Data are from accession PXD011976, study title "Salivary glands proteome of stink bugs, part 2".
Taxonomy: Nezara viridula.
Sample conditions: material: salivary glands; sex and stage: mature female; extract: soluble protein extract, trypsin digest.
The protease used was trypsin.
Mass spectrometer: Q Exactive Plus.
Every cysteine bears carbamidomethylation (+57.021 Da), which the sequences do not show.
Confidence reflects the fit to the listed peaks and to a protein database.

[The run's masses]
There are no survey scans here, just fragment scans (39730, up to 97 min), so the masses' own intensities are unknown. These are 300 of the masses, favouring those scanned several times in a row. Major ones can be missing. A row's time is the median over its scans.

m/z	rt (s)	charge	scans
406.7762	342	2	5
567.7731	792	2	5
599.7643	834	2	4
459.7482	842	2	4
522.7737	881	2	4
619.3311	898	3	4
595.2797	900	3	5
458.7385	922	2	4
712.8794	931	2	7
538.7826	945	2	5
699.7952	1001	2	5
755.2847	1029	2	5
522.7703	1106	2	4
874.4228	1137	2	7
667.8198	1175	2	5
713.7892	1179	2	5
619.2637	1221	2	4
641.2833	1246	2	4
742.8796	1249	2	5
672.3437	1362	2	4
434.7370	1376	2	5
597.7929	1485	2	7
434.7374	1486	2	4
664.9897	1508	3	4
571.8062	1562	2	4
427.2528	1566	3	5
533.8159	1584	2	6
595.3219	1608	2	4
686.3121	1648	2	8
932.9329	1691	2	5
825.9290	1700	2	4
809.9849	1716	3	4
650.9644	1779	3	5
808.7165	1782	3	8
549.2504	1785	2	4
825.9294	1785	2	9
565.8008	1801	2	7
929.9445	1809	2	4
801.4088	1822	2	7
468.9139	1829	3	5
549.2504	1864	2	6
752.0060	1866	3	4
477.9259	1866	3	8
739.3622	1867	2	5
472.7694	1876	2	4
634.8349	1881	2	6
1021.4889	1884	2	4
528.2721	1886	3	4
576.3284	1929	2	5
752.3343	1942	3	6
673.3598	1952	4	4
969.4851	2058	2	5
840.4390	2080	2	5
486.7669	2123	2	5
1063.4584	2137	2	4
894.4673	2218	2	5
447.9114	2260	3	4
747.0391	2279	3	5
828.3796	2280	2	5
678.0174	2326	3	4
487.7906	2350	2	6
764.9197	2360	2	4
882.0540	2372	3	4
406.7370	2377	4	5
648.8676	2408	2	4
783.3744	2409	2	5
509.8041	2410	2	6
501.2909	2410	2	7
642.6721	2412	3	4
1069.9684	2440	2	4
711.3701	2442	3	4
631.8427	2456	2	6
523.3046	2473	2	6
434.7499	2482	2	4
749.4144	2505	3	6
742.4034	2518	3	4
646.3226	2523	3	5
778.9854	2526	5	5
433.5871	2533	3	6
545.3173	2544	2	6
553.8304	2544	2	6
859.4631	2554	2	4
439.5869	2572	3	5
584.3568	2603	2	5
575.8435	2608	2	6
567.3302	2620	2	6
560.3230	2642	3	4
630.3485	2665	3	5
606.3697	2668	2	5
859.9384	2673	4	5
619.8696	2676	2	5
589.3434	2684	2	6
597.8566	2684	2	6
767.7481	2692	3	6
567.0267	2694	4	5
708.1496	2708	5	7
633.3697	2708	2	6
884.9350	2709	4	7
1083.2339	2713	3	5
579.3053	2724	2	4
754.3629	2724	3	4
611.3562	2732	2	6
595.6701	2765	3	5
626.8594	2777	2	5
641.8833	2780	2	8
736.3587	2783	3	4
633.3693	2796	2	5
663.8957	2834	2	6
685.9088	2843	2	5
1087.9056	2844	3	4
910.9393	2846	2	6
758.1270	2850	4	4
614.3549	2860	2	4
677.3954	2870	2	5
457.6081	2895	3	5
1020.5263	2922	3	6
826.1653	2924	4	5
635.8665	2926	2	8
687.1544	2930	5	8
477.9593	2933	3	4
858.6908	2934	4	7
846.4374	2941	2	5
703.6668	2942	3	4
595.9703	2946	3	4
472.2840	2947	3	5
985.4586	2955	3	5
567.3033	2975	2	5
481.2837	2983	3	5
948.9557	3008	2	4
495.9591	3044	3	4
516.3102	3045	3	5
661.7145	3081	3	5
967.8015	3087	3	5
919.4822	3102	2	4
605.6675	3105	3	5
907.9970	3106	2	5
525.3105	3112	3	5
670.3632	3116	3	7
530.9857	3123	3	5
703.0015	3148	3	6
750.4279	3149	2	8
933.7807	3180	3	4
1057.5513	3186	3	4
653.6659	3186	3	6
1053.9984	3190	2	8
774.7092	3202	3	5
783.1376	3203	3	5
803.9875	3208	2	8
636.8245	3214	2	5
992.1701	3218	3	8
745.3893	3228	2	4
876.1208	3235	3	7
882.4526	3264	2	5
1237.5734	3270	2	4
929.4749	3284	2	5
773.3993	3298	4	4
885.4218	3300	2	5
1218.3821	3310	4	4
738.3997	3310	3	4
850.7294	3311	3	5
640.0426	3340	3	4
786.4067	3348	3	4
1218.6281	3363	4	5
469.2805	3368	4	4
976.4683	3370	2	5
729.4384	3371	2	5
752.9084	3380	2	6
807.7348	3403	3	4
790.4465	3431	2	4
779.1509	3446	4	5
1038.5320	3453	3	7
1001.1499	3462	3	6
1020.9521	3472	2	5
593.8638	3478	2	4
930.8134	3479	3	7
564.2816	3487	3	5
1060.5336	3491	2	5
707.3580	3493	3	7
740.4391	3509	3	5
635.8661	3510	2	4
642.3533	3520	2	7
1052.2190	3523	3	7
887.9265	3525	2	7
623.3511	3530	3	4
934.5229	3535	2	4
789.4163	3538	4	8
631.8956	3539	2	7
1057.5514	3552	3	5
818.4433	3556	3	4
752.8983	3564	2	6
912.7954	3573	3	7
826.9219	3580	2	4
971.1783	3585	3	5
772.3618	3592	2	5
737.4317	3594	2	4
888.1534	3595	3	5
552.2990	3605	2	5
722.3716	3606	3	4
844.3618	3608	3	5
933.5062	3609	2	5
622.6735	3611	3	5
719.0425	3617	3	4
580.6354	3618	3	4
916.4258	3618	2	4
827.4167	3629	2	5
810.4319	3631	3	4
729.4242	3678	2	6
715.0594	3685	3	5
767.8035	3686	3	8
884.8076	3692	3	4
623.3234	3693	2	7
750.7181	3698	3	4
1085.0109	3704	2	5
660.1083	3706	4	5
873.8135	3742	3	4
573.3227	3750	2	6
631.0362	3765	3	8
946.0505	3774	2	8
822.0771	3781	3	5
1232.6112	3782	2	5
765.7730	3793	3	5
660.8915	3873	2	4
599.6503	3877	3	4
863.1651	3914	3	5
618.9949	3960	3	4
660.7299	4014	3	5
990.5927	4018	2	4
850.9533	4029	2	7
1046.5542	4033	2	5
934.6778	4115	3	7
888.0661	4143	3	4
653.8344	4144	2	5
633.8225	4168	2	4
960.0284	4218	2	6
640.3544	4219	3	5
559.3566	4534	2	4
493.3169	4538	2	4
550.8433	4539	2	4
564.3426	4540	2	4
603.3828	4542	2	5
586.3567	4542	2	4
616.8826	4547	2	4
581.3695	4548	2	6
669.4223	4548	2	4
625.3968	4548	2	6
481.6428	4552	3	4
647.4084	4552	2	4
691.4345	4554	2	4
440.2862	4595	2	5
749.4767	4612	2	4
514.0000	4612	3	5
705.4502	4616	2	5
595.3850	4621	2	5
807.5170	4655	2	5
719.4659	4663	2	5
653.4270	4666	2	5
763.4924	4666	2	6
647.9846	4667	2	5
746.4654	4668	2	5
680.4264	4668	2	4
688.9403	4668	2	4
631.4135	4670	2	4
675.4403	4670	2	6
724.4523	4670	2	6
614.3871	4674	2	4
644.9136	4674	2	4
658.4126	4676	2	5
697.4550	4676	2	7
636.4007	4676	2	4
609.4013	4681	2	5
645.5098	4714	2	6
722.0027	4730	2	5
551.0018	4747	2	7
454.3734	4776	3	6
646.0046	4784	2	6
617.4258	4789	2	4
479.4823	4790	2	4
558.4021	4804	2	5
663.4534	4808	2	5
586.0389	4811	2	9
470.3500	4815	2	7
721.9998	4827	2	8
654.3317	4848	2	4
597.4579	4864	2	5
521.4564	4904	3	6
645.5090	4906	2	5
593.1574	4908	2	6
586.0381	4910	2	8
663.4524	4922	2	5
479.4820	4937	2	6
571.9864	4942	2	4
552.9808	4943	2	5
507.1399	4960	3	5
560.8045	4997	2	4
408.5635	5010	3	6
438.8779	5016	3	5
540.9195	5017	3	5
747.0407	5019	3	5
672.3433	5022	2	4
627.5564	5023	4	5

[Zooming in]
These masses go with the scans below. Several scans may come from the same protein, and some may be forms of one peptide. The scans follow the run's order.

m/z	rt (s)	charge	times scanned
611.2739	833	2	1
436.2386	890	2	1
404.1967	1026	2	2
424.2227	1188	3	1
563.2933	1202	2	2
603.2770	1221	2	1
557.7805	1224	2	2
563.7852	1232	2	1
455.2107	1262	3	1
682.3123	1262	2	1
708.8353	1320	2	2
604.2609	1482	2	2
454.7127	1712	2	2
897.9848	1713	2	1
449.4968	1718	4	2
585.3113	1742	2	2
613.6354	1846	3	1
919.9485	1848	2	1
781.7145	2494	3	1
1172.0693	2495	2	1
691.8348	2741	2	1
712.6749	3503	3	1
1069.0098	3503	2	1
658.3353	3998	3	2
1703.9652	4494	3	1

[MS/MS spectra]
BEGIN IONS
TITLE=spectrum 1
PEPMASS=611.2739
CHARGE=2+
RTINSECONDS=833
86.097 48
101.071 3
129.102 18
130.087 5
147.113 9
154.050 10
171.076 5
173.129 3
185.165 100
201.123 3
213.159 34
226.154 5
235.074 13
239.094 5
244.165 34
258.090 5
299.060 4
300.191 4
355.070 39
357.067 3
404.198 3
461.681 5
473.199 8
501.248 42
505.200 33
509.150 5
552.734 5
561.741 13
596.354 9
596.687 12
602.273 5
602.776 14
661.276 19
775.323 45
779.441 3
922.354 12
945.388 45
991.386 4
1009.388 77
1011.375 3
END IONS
Proposed sequence: VLSM(ox)NCPCPK 99%
Fragment annotation: 185.165: a2, 1009.388: y8, 86.097: immonium L/I, 775.323: y6, 945.388: y8-64, 501.248: y4, 244.165: y2, 213.159: b2, 505.200: y8(2+), 661.276: y5, 129.102: y1-18, 561.741: y9(2+), 235.074: internal-SM(ox), 922.354: y7, 147.113: y1, 473.199: y8-64(2+), 602.273: prec-18(2+), 461.681: y7(2+), 258.090: internal-CP, 509.150: internal-SM(ox)NC, 130.087: y1-17, 226.154: y2-18, 552.734: y9-18(2+), 300.191: b3, 991.386: y8-18, 404.198: y3, 201.123: internal-LS, 173.129: internal-LS-28

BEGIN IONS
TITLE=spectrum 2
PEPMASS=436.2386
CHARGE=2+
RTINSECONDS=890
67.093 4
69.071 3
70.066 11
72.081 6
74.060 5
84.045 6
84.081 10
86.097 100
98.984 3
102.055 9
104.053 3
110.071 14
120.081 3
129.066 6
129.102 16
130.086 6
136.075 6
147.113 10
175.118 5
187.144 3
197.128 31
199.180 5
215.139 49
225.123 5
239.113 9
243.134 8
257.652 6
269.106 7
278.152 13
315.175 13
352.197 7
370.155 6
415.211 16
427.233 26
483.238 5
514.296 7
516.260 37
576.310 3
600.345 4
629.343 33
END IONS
Proposed sequence: EIITHMK 90%
Fragment annotation: 86.097: immonium L/I, 215.139: a2, 516.260: y4, 629.343: y5, 427.233: prec-18(2+), 129.102: y1-18, 415.211: y3, 110.071: immonium H, 278.152: y2, 315.175: y5(2+), 147.113: y1, 84.081: immonium K-17, 239.113: internal-TH, 102.055: a1, 243.134: b2, 352.197: internal-ITH, 269.106: internal-HM, 84.045: immonium E-18, 370.155: internal-THM, 130.086: y1-17, 483.238: internal-ITHM, 74.060: immonium T, 225.123: b2-18, 104.053: immonium M, 576.310: b5-18

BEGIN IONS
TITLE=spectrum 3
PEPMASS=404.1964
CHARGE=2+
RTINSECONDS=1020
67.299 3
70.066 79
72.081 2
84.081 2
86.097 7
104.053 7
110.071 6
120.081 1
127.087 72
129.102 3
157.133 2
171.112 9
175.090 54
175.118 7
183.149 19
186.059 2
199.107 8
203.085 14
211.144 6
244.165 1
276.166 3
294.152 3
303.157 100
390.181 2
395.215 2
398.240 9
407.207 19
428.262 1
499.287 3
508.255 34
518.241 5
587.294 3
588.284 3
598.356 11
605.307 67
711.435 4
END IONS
Proposed sequence: AMPTMTR 99%
Fragment annotation: 303.157: y5(2+), 70.066: immonium P, 605.307: y5, 175.090: a2, 508.255: y4, 407.207: y3, 203.085: b2, 171.112: internal-PT-28, 199.107: internal-PT, 104.053: immonium M, 175.118: y1, 587.294: y5-18, 276.166: y2, 294.152: y5-18(2+), 588.284: y5-17, 390.181: y3-17

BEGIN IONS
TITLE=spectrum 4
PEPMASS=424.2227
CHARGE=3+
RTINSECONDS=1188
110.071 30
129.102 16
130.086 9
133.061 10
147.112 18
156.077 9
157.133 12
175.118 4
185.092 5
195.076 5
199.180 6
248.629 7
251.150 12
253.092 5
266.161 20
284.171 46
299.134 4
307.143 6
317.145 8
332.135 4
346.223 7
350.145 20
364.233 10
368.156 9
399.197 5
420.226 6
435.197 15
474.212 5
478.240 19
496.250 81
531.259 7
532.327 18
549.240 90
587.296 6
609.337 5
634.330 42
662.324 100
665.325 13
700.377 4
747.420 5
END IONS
Proposed sequence: RYDNLIPDHK 99%
Fragment annotation: 662.324: b5, 549.240: b4, 496.250: y4, 284.171: y2, 634.330: a5, 110.071: immonium H, 266.161: y2-18, 350.145: internal-PDH, 478.240: y4-18, 147.112: y1, 129.102: y1-18, 435.197: b3, 130.086: y1-17, 248.629: y4(2+), 399.197: y3, 253.092: internal-DH, 609.337: y5

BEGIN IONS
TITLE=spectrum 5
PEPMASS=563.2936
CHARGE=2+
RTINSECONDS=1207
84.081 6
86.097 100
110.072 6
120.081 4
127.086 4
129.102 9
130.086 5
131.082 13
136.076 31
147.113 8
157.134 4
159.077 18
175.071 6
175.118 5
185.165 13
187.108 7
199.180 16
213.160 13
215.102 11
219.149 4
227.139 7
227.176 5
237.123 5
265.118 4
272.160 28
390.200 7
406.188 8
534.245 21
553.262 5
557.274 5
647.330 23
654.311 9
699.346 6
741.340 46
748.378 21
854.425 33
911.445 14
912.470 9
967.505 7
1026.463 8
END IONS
Proposed sequence: SAIISTYNEK 99%
Fragment annotation: 86.097: immonium L/I, 741.340: y6, 854.425: y7, 136.076: immonium Y, 272.160: b3, 159.077: b2, 199.180: internal-II-28, 131.082: a2, 129.102: y1-18, 654.311: y5, 147.113: y1, 967.505: y8, 390.200: y3, 84.081: immonium K-17, 553.262: y4, 130.086: y1-17, 227.176: internal-II, 237.123: internal-TY-28, 265.118: internal-TY

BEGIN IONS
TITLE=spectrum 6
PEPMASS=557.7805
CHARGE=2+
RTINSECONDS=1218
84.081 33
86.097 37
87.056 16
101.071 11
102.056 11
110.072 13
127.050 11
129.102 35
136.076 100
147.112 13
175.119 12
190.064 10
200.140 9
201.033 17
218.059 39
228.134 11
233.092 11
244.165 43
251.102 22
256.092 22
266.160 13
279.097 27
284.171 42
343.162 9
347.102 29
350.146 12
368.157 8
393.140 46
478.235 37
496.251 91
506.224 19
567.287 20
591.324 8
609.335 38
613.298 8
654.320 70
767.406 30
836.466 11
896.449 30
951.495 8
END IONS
Relative to scan 4, the neutral mass is about 156.10 Da lighter. Shared peaks include that scan's y1, y2, y4 and y5. Shifted by that mass: scan 4's b3 to 279.097 (b2 here), b4 to 393.140 (b3 here), b5 to 506.224 (b4 here).
Proposed sequence: YDNLIPDHK 99%
Fragment annotation: 136.076: immonium Y, 496.251: y4, 393.140: b3, 284.171: y2, 609.335: y5, 86.097: immonium L/I, 478.235: y4-18, 129.102: y1-18, 84.081: immonium K-17, 279.097: b2, 251.102: a2, 506.224: b4, 87.056: immonium N, 147.112: y1, 110.072: immonium H, 266.160: y2-18, 350.146: internal-PDH, 836.466: y7, 228.134: internal-NL, 200.140: internal-NL-28, 343.162: internal-DNL, 951.495: y8, 591.324: y5-18

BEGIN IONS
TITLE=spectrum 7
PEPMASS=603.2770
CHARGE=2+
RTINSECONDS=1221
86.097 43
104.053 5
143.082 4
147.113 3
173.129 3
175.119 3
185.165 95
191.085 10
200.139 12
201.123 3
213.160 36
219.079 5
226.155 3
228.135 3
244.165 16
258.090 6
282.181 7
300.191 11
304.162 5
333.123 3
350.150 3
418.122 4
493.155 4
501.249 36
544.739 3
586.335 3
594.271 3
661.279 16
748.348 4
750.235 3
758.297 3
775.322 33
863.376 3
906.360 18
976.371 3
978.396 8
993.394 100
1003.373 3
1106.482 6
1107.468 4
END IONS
Relative to scan 1, this peptide measures about 15.99 Da lighter. Recurring here: that scan's b2, b3, y1, y2, y4, y5 and y6. Moved by the same mass: that scan's y7 to 906.360, y8 to 993.394.
Proposed sequence: VLSMNCPCPK 99%
Fragment annotation: 993.394: y8, 185.165: a2, 86.097: immonium L/I, 501.249: y4, 213.160: b2, 775.322: y6, 906.360: y7, 661.279: y5, 244.165: y2, 300.191: b3, 191.085: internal-SM-28, 282.181: b3-18, 258.090: internal-CP, 1106.482: y9, 219.079: internal-SM, 104.053: immonium M, 493.155: internal-SMNC, 418.122: internal-CPC, 976.371: y8-17, 758.297: y6-17, 173.129: internal-LS-28, 201.123: internal-LS, 544.739: y9-18(2+), 594.271: prec-18(2+), 226.155: y2-18, 147.113: y1, 333.123: internal-SMN

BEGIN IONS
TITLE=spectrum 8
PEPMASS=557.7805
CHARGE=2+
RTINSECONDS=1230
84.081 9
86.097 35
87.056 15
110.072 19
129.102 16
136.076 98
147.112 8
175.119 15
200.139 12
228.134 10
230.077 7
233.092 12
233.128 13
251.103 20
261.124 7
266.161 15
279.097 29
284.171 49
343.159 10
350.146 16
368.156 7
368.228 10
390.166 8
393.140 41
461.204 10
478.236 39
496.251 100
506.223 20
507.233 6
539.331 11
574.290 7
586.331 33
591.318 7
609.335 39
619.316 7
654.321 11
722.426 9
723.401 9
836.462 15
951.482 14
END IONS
Same precursor as scan 6 and at about the same time. The peaks in common include scan 6's b3, b4, y1, y2, y4, y5, y7 and y8.
Proposed sequence: YDNLIPDHK 99%
Fragment annotation: 496.251: y4, 136.076: immonium Y, 284.171: y2, 393.140: b3, 609.335: y5, 478.236: y4-18, 86.097: immonium L/I, 279.097: b2, 251.103: a2, 506.223: b4, 110.072: immonium H, 350.146: internal-PDH, 129.102: y1-18, 266.161: y2-18, 87.056: immonium N, 836.462: y7, 951.482: y8, 200.139: internal-NL-28, 343.159: internal-DNL, 228.134: internal-NL, 84.081: immonium K-17, 147.112: y1, 591.318: y5-18, 230.077: internal-DN

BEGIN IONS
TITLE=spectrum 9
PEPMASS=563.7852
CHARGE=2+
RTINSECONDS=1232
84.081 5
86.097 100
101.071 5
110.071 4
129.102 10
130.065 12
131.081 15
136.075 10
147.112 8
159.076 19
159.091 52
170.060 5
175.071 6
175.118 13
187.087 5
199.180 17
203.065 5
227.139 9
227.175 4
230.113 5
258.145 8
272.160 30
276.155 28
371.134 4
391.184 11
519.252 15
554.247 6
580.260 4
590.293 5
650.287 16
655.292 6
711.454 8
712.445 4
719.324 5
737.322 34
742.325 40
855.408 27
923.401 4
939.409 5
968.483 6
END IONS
Against scan 5, the neutral mass is about 0.98 Da heavier. Shared peaks include that scan's b2, b3 and y1. Shifted by that mass: that scan's y3 to 391.184, y4 to 554.247, y5 to 655.292, y6 to 742.325, y7 to 855.408.
Proposed sequence: SAIISTYN(deam)EK 99%
Fragment annotation: 86.097: immonium L/I, 742.325: y6, 272.160: b3, 276.155: y2, 855.408: y7, 159.076: b2, 199.180: internal-II-28, 131.081: a2, 391.184: y3, 129.102: y1-18, 136.075: immonium Y, 147.112: y1, 258.145: y2-18, 655.292: y5, 554.247: y4, 84.081: immonium K-17, 227.175: internal-II

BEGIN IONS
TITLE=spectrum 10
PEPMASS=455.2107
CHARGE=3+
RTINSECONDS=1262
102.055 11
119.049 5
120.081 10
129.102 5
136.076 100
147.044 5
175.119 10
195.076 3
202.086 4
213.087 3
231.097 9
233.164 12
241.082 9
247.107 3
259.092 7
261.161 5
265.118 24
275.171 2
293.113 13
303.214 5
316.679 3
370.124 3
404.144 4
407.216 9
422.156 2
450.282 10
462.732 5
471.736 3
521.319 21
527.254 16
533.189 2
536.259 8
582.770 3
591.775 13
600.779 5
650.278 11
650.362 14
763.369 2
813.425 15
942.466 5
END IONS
Proposed sequence: YEEEYEAFKR 99%
Fragment annotation: 136.076: immonium Y, 265.118: a2, 521.319: y4, 527.254: y8-18(2+), 813.425: y6, 650.362: y5, 293.113: b2, 591.775: y9-18(2+), 102.055: immonium E, 120.081: immonium F, 450.282: y3, 175.119: y1, 407.216: y6(2+), 231.097: internal-EE-28, 241.082: internal-EE-18, 536.259: y8(2+), 259.092: internal-EE, 462.732: y7-18(2+), 303.214: y2, 942.466: y7, 600.779: y9(2+), 261.161: y4(2+), 404.144: b3-18, 471.736: y7(2+), 316.679: y5-18(2+), 533.189: b4-18, 422.156: b3

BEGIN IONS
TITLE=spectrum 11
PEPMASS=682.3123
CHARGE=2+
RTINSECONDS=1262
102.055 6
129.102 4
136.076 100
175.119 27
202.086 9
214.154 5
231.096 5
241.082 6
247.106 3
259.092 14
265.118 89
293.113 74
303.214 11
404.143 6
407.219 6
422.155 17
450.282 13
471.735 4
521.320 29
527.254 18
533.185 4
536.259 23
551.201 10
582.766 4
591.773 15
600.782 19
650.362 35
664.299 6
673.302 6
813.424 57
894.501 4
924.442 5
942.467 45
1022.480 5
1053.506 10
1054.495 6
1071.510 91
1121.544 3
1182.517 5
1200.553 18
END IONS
Same neutral mass as scan 10, at another charge and at about the same time. Shared peaks include that scan's y4, y5, y6, y6(2+), y7, y7(2+), y8(2+) and y9(2+).
Proposed sequence: YEEEYEAFKR 99%
Fragment annotation: 136.076: immonium Y, 1071.510: y8, 265.118: a2, 293.113: b2, 813.424: y6, 942.467: y7, 650.362: y5, 521.320: y4, 175.119: y1, 536.259: y8(2+), 600.782: y9(2+), 1200.553: y9, 527.254: y8-18(2+), 422.155: b3, 591.773: y9-18(2+), 259.092: internal-EE, 450.282: y3, 303.214: y2, 551.201: b4, 1053.506: y8-18, 102.055: immonium E, 404.143: b3-18, 241.082: internal-EE-18, 673.302: prec-18(2+), 407.219: y6(2+), 231.096: internal-EE-28, 471.735: y7(2+), 533.185: b4-18

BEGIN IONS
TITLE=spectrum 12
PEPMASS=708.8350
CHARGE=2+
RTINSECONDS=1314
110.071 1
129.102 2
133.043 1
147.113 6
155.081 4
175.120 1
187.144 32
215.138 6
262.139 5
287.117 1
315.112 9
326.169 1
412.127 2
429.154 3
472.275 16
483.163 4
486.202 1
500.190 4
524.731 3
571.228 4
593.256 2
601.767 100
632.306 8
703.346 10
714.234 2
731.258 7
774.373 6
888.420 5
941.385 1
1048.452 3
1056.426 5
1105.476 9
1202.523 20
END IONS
Proposed sequence: TIPGCNAACPLDK 99%
Fragment annotation: 601.767: y11(2+), 187.144: a2, 1202.523: y11, 472.275: y4, 703.346: y6, 1105.476: y10, 315.112: internal-PGC, 632.306: y5, 774.373: y7, 147.113: y1, 215.138: b2, 262.139: y2, 888.420: y8, 500.190: internal-PGCNA, 155.081: internal-PG, 571.228: internal-PGCNAA, 524.731: y9(2+), 429.154: internal-PGCN, 1048.452: y9, 593.256: y11-17(2+), 129.102: y1-18, 133.043: immonium C(cam), 326.169: internal-PLD, 486.202: internal-CPLD

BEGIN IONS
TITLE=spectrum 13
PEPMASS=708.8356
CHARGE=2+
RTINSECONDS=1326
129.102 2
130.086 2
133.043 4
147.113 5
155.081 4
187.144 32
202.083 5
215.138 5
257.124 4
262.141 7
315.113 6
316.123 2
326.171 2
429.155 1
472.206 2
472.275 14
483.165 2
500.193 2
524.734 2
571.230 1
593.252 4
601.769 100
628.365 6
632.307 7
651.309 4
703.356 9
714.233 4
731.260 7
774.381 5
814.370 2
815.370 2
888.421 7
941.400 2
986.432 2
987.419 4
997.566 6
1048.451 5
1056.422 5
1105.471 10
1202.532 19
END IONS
The same precursor as scan 12 and at about the same time. The peaks in common include scan 12's y6, y7, y8, y9, y9(2+), y10, y11 and y11(2+).
Proposed sequence: TIPGCNAACPLDK 99%
Fragment annotation: 601.769: y11(2+), 187.144: a2, 1202.532: y11, 472.275: y4, 1105.471: y10, 703.356: y6, 262.141: y2, 888.421: y8, 632.307: y5, 315.113: internal-PGC, 147.113: y1, 1048.451: y9, 215.138: b2, 774.381: y7, 257.124: internal-NAA, 593.252: y11-17(2+), 133.043: immonium C(cam), 155.081: internal-PG, 500.193: internal-PGCNA, 130.086: y1-17, 326.171: internal-PLD, 129.102: y1-18, 524.734: y9(2+), 429.155: internal-PGCN, 571.230: internal-PGCNAA

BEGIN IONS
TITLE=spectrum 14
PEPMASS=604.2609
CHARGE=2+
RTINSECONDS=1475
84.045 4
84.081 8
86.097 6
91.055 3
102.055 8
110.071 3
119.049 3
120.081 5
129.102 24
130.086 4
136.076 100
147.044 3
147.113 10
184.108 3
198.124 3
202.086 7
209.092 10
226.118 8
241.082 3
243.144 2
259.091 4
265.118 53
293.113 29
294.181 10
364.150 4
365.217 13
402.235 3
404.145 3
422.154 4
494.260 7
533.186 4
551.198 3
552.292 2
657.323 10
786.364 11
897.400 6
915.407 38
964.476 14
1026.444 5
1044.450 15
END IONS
Against scan 11, this peptide measures about 156.10 Da lighter. Shared peaks include that scan's b2, b3 and b4. Shifted by that mass: scan 11's y2 to 147.113 (y1 here), y3 to 294.181 (y2 here), y4 to 365.217 (y3 here), y5 to 494.260 (y4 here), y6 to 657.323 (y5 here).
Proposed sequence: YEEEYEAFK 99%
Fragment annotation: 136.076: immonium Y, 265.118: a2, 915.407: y7, 293.113: b2, 129.102: y1-18, 1044.450: y8, 365.217: y3, 786.364: y6, 294.181: y2, 657.323: y5, 147.113: y1, 102.055: immonium E, 84.081: immonium K-17, 494.260: y4, 897.400: y7-18, 120.081: immonium F, 1026.444: y8-18, 364.150: internal-YEA, 259.091: internal-EE, 422.154: b3, 130.086: y1-17, 84.045: immonium E-18, 533.186: b4-18, 404.145: b3-18, 551.198: b4, 241.082: internal-EE-18

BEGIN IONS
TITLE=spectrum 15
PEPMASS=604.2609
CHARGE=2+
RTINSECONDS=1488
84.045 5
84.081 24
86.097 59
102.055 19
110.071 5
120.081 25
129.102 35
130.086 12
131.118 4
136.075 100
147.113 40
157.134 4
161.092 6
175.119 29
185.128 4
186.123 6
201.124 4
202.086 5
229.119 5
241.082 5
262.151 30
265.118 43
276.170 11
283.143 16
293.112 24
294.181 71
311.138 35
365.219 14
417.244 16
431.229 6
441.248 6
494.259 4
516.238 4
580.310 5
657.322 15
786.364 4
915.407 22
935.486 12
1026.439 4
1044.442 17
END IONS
The same precursor as scan 14 and at about the same time. Shared peaks include that scan's y1, y2, y3, y4, y5, y6, y7 and y8.
Proposed sequence: YEEEYEAFK 99%
Fragment annotation: 136.075: immonium Y, 294.181: y2, 265.118: a2, 147.113: y1, 129.102: y1-18, 120.081: immonium F, 293.112: b2, 84.081: immonium K-17, 915.407: y7, 102.055: immonium E, 1044.442: y8, 657.322: y5, 365.219: y3, 130.086: y1-17, 276.170: y2-18, 84.045: immonium E-18, 494.259: y4, 786.364: y6, 1026.439: y8-18

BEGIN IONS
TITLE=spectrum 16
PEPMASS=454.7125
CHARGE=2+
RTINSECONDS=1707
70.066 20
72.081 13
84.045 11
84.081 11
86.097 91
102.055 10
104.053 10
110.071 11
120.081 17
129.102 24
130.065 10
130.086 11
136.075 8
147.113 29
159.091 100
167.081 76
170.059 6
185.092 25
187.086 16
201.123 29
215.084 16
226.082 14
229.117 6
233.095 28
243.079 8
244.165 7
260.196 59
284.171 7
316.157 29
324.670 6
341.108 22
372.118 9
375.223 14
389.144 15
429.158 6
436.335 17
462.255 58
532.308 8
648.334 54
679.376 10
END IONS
Proposed sequence: EMWSDLK 99%
Fragment annotation: 159.091: immonium W, 86.097: immonium L/I, 260.196: y2, 462.255: y4, 648.334: y5, 147.113: y1, 316.157: y5-17(2+), 201.123: internal-DL-28, 233.095: a2, 129.102: y1-18, 389.144: internal-WSD, 375.223: y3, 84.045: immonium E-18, 84.081: immonium K-17, 130.086: y1-17, 104.053: immonium M, 102.055: a1, 243.079: b2-18, 324.670: y5(2+), 429.158: b3-18, 229.117: internal-DL

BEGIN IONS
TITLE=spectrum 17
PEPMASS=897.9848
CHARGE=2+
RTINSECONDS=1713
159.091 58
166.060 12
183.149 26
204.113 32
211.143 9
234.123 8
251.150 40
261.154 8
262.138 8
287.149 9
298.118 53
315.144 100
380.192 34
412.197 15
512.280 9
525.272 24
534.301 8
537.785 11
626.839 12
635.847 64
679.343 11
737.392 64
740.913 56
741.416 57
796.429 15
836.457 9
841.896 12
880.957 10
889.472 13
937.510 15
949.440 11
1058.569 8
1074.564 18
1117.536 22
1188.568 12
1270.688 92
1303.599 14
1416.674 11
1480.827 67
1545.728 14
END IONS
Proposed sequence: WQPIPVHTVPQHLDK 99%
Fragment annotation: 315.144: b2, 1270.688: y11, 1480.827: y13, 737.392: y6, 635.847: y11(2+), 159.091: immonium W, 741.416: y13(2+)+i, 740.913: y13(2+), 298.118: b2-17, 251.150: internal-HL, 183.149: internal-PI-28, 525.272: b4, 1074.564: y9, 937.510: y8, 412.197: b3, 796.429: y14-17(2+), 889.472: prec-17(2+), 626.839: y11-18(2+), 537.785: y9(2+), 211.143: internal-PI, 836.457: y7, 512.280: y4, 287.149: a2, 1058.569: b9, 534.301: internal-PVHTV, 262.138: y2

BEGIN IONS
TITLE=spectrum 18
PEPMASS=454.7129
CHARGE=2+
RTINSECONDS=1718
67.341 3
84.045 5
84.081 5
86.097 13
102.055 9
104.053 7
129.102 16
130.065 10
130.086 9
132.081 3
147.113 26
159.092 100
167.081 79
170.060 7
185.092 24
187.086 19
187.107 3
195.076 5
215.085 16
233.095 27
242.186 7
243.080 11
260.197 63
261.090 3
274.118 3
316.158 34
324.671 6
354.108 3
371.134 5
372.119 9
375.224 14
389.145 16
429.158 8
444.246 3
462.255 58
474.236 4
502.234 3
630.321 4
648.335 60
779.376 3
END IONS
The same precursor as scan 16 and at about the same time. Recurring here: that scan's y1, y2, y3, y4, y5 and y5(2+).
Proposed sequence: EMWSDLK 99%
Fragment annotation: 159.092: immonium W, 260.197: y2, 648.335: y5, 462.255: y4, 316.158: y5-17(2+), 233.095: a2, 147.113: y1, 389.145: internal-WSD, 129.102: y1-18, 375.224: y3, 86.097: immonium L/I, 243.080: b2-18, 102.055: a1, 130.086: y1-17, 429.158: b3-18, 242.186: y2-18, 104.053: immonium M, 324.671: y5(2+), 371.134: internal-WSD-18, 84.081: immonium K-17, 84.045: immonium E-18, 630.321: y5-18, 261.090: b2, 444.246: y4-18, 274.118: internal-WS, 779.376: y6

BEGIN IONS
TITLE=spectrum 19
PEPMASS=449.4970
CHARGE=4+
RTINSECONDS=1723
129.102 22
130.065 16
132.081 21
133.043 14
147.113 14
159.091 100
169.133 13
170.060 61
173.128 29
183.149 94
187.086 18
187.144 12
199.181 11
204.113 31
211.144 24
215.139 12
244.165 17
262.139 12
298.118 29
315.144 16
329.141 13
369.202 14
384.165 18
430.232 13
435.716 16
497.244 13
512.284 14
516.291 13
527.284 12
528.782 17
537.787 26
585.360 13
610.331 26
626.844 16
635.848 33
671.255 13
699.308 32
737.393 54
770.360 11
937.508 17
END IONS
The same neutral mass as scan 17, at another charge and at about the same time. Shared peaks include scan 17's b2, y2, y4, y6, y8, y9(2+) and y11(2+).
Proposed sequence: WQPIPVHTVPQHLDK 99%
Fragment annotation: 159.091: immonium W, 737.393: y6, 635.848: y11(2+), 298.118: b2-17, 537.787: y9(2+), 129.102: y1-18, 528.782: y9-18(2+), 937.508: y8, 626.844: y11-18(2+), 315.144: b2, 369.202: y6(2+), 512.284: y4, 147.113: y1, 262.139: y2

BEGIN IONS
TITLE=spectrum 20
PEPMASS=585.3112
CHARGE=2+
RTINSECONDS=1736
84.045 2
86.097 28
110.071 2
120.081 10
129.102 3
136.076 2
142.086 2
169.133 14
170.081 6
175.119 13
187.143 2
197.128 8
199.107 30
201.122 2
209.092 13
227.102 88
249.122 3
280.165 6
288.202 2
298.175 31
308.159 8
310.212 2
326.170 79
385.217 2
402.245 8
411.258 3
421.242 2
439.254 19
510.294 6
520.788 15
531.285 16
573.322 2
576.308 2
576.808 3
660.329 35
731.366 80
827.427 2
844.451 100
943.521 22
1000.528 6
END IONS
Proposed sequence: unidentified

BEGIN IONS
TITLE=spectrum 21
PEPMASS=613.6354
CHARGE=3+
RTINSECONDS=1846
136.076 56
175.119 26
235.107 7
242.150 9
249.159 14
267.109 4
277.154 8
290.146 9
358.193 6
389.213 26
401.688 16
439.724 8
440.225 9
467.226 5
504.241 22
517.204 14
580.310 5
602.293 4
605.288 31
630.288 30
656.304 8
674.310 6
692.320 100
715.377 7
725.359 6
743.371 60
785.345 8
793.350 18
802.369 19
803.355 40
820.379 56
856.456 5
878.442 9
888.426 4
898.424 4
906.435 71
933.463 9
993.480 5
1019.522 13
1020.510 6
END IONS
Proposed sequence: YSHELIYIQSTDVDR 99%
Fragment annotation: 692.320: y6, 906.435: b7, 743.371: b6, 136.076: immonium Y, 820.379: y7, 803.355: y7-17, 605.288: y5, 630.288: b5, 175.119: y1, 389.213: y3, 504.241: y4, 802.369: y7-18, 401.688: y7-18(2+), 249.159: internal-IY-28, 517.204: b4, 1019.522: b8, 242.150: internal-IQ, 933.463: y8, 878.442: a7, 290.146: y2, 277.154: internal-IY, 715.377: a6, 725.359: b6-18, 674.310: y6-18, 467.226: internal-SHEL, 267.109: internal-HE, 602.293: a5, 888.426: b7-18

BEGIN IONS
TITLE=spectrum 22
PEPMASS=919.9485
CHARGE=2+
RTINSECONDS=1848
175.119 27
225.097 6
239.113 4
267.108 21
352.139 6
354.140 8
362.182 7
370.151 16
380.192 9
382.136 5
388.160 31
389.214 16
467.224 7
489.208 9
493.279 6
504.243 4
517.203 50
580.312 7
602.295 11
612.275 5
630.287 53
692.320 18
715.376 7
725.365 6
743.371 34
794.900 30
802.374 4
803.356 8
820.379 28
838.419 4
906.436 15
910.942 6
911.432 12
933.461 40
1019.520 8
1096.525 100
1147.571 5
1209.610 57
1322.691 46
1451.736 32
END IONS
The same neutral mass as scan 21, in a different charge state and at about the same time. Shared peaks include scan 21's b7, b8, y1, y3, y4, y6, y7 and y8.
Proposed sequence: YSHELIYIQSTDVDR 99%
Fragment annotation: 1096.525: y9, 1209.610: y10, 630.287: b5, 517.203: b4, 1322.691: y11, 933.461: y8, 743.371: b6, 1451.736: y12, 388.160: b3, 794.900: y13(2+), 820.379: y7, 175.119: y1, 267.108: internal-HE, 692.320: y6, 370.151: b3-18, 389.214: y3, 906.436: b7, 911.432: prec-17(2+), 602.295: a5, 380.192: internal-HEL, 489.208: a4, 1019.520: b8, 803.356: y7-17, 354.140: internal-SHE, 467.224: internal-SHEL, 362.182: internal-HEL-18, 715.376: a6, 493.279: internal-HELI, 225.097: internal-SH, 910.942: prec-18(2+), 725.365: b6-18, 612.275: b5-18, 1147.571: b9, 802.374: y7-18, 504.243: y4, 239.113: internal-HE-28, 838.419: y14(2+)

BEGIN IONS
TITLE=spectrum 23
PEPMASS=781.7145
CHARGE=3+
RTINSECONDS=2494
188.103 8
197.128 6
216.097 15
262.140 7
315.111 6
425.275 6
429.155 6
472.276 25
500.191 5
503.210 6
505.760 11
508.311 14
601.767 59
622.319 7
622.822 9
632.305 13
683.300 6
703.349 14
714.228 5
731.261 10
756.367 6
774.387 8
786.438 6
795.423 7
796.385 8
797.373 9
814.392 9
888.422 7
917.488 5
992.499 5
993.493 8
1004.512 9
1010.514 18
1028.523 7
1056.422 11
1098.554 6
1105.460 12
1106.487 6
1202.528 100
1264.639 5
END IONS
Relative to scan 13, the neutral mass is about 926.47 Da heavier. The peaks in common include that scan's y2, y4, y5, y6, y7, y8, y11 and y11(2+).
Proposed sequence: NTTGEPTLLTIPGCNAACPLDK 99%
Fragment annotation: 1202.528: y11, 601.767: y11(2+), 472.276: y4, 1010.514: b10-18, 216.097: b2, 703.349: y6, 632.305: y5, 797.373: b8-17, 814.392: b8, 774.387: y7, 188.103: a2, 796.385: b8-18, 262.140: y2, 888.422: y8, 1028.523: b10, 503.210: b5, 315.111: internal-PGC, 683.300: b7-18, 425.275: internal-PTLL, 756.367: y7-18, 429.155: internal-PGCN, 500.191: internal-PGCNA

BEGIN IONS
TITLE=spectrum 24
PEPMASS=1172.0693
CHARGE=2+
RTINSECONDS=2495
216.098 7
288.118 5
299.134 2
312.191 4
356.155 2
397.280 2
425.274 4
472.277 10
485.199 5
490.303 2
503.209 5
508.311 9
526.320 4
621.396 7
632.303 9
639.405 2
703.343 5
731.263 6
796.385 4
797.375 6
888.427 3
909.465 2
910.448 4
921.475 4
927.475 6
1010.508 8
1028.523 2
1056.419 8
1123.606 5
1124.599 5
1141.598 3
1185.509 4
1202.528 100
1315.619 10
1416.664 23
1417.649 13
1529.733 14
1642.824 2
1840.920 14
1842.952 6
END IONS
Same neutral mass as scan 23, at another charge and at about the same time. Shared peaks include scan 23's b2, b5, b10, y4, y5, y6, y8 and y11.
Proposed sequence: NTTGEPTLLTIPGCNAACPLDK 99%
Fragment annotation: 1202.528: y11, 1416.664: y13, 1529.733: y14, 1840.920: y17, 1315.619: y12, 472.277: y4, 632.303: y5, 1010.508: b10-18, 216.098: b2, 797.375: b8-17, 927.475: b9, 703.343: y6, 1124.599: b11-17, 1123.606: b11-18, 485.199: b5-18, 503.209: b5, 288.118: internal-TGE, 1185.509: y11-17, 796.385: b8-18, 425.274: internal-PTLL, 312.191: internal-PTL, 910.448: b9-17, 526.320: internal-PTLLT, 1141.598: b11, 888.427: y8, 356.155: b4-18, 1642.824: y15, 639.405: internal-PTLLTI, 909.465: b9-18, 1028.523: b10, 299.134: b3-18

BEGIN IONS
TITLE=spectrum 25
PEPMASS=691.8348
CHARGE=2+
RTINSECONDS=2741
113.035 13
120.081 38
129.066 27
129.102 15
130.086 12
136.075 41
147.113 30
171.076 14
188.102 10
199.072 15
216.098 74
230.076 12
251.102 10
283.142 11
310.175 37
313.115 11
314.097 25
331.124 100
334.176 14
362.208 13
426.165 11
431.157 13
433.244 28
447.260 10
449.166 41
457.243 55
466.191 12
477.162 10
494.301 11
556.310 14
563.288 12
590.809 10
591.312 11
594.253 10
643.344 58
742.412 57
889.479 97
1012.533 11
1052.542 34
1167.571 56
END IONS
Proposed sequence: TNDYFVSVFYK 99%
Fragment annotation: 331.124: b3, 889.479: y7, 216.098: b2, 643.344: y5, 742.412: y6, 1167.571: y9, 457.243: y3, 136.075: immonium Y, 120.081: immonium F, 310.175: y2, 1052.542: y8, 147.113: y1, 433.244: internal-FVSV, 314.097: b3-17, 199.072: b2-17, 129.102: y1-18, 556.310: y4, 334.176: internal-FVS, 130.086: y1-17, 230.076: internal-ND, 313.115: b3-18, 426.165: internal-DYF, 477.162: b4-17, 188.102: a2

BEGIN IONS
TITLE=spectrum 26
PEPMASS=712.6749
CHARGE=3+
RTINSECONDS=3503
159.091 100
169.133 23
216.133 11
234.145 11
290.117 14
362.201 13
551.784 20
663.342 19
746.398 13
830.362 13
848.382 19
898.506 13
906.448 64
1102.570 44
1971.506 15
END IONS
Proposed sequence: DPYGNTSLWPVGWGMLTNK 90%
Fragment annotation: 159.091: immonium W, 906.448: y8, 1102.570: y10, 551.784: y10(2+), 663.342: y6, 848.382: b8, 830.362: b8-18, 362.201: y3

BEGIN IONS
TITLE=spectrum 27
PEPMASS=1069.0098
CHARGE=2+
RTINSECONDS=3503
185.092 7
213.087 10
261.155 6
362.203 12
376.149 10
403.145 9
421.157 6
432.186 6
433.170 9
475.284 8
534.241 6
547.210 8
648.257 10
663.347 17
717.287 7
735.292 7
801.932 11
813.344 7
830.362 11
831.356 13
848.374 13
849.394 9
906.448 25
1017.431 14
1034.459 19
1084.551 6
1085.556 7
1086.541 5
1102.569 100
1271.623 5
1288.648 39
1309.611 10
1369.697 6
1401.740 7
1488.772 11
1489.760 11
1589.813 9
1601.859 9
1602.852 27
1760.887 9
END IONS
Proposed sequence: DPYGNTSLWPVGWGMLTNK with an M+1 precursor 90%
Fragment annotation: 1102.569: y10, 1288.648: y11, 906.448: y8, 1034.459: b9, 663.347: y6, 1017.431: b9-17, 848.374: b8, 831.356: b8-17, 362.203: y3, 1488.772: y13, 830.362: b8-18, 648.257: b6, 213.087: b2, 376.149: b3, 1589.813: y14, 433.170: b4, 1760.887: y16, 475.284: y4, 547.210: b5, 1085.556: y10-18+i, 717.287: b7-18, 185.092: a2, 1401.740: y12, 735.292: b7, 432.186: internal-PYGN, 1084.551: y10-18, 261.155: y2, 1271.623: y11-17

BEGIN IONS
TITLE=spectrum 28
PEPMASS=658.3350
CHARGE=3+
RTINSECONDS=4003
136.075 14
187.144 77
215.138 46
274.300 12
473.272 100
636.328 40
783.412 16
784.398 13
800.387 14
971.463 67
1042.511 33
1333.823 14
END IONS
Proposed sequence: TLMSALSNLAGMFYPTQK 90%
Fragment annotation: 473.272: y4, 187.144: a2, 971.463: y8, 215.138: b2, 636.328: y5, 1042.511: y9, 783.412: y6, 800.387: b8-18, 136.075: immonium Y

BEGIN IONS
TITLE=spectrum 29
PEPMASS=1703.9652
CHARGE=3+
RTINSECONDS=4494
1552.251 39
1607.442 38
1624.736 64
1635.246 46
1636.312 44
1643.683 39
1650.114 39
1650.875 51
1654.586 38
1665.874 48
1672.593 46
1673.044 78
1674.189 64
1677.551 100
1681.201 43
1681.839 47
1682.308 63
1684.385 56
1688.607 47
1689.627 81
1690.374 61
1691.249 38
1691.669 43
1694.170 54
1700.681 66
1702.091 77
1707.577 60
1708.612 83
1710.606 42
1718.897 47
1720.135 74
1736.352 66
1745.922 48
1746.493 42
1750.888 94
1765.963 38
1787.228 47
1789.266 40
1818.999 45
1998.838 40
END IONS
Proposed sequence: none found

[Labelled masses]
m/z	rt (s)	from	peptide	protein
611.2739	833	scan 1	VLSM(ox)NCPCPK	acid phosphatase (A0A9P0MQG2)
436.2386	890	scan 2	EIITHMK	acid phosphatase (A0A9P0MQG2)
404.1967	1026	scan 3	AMPTMTR	acid phosphatase (A0A9P0MQG2)
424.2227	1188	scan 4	RYDNLIPDHK	acid phosphatase (A0A9P0MQG2)
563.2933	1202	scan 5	SAIISTYNEK	acid phosphatase (A0A9P0MQG2)
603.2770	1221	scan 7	VLSMNCPCPK	acid phosphatase (A0A9P0MQG2)
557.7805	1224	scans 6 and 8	YDNLIPDHK	acid phosphatase (A0A9P0MQG2)
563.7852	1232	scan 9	SAIISTYN(deam)EK	acid phosphatase (A0A9P0MQG2)
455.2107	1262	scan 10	YEEEYEAFKR	acid phosphatase (A0A9P0MQG2)
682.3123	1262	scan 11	YEEEYEAFKR	acid phosphatase (A0A9P0MQG2)
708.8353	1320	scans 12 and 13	TIPGCNAACPLDK	acid phosphatase (A0A9P0MQG2)
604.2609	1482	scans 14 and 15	YEEEYEAFK	acid phosphatase (A0A9P0MQG2)
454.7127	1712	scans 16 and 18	EMWSDLK	acid phosphatase (A0A9P0MQG2)
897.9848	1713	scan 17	WQPIPVHTVPQHLDK	acid phosphatase (A0A9P0MQG2)
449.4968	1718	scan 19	WQPIPVHTVPQHLDK	acid phosphatase (A0A9P0MQG2)
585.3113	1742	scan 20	unassigned	-
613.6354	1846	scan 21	YSHELIYIQSTDVDR	acid phosphatase (A0A9P0MQG2)
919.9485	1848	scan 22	YSHELIYIQSTDVDR	acid phosphatase (A0A9P0MQG2)
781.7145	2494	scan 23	NTTGEPTLLTIPGCNAACPLDK	acid phosphatase (A0A9P0MQG2)
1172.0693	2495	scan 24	NTTGEPTLLTIPGCNAACPLDK	acid phosphatase (A0A9P0MQG2)
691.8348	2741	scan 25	TNDYFVSVFYK	acid phosphatase (A0A9P0MQG2)
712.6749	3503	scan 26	DPYGNTSLWPVGWGMLTNK	acid phosphatase (A0A9P0MQG2)
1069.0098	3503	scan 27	DPYGNTSLWPVGWGMLTNK with an M+1 precursor	acid phosphatase (A0A9P0MQG2)
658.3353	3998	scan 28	TLMSALSNLAGMFYPTQK	acid phosphatase (A0A9P0MQG2)
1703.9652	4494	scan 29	unassigned	-

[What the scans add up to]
- Scans 1, 2, 3, 4, 5, 6, 7, 8, 9, 10, 11, 12, 13, 14, 15, 16, 17, 18, 19, 21, 22, 23, 24, 25, 26, 27 and 28: 16 peptides of acid phosphatase (NEZAVI_LOCUS8492, A0A9P0MQG2). These scans cover residues 56-74, 89-183, 243-249, 262-268 and 321-353 of its 428 residues.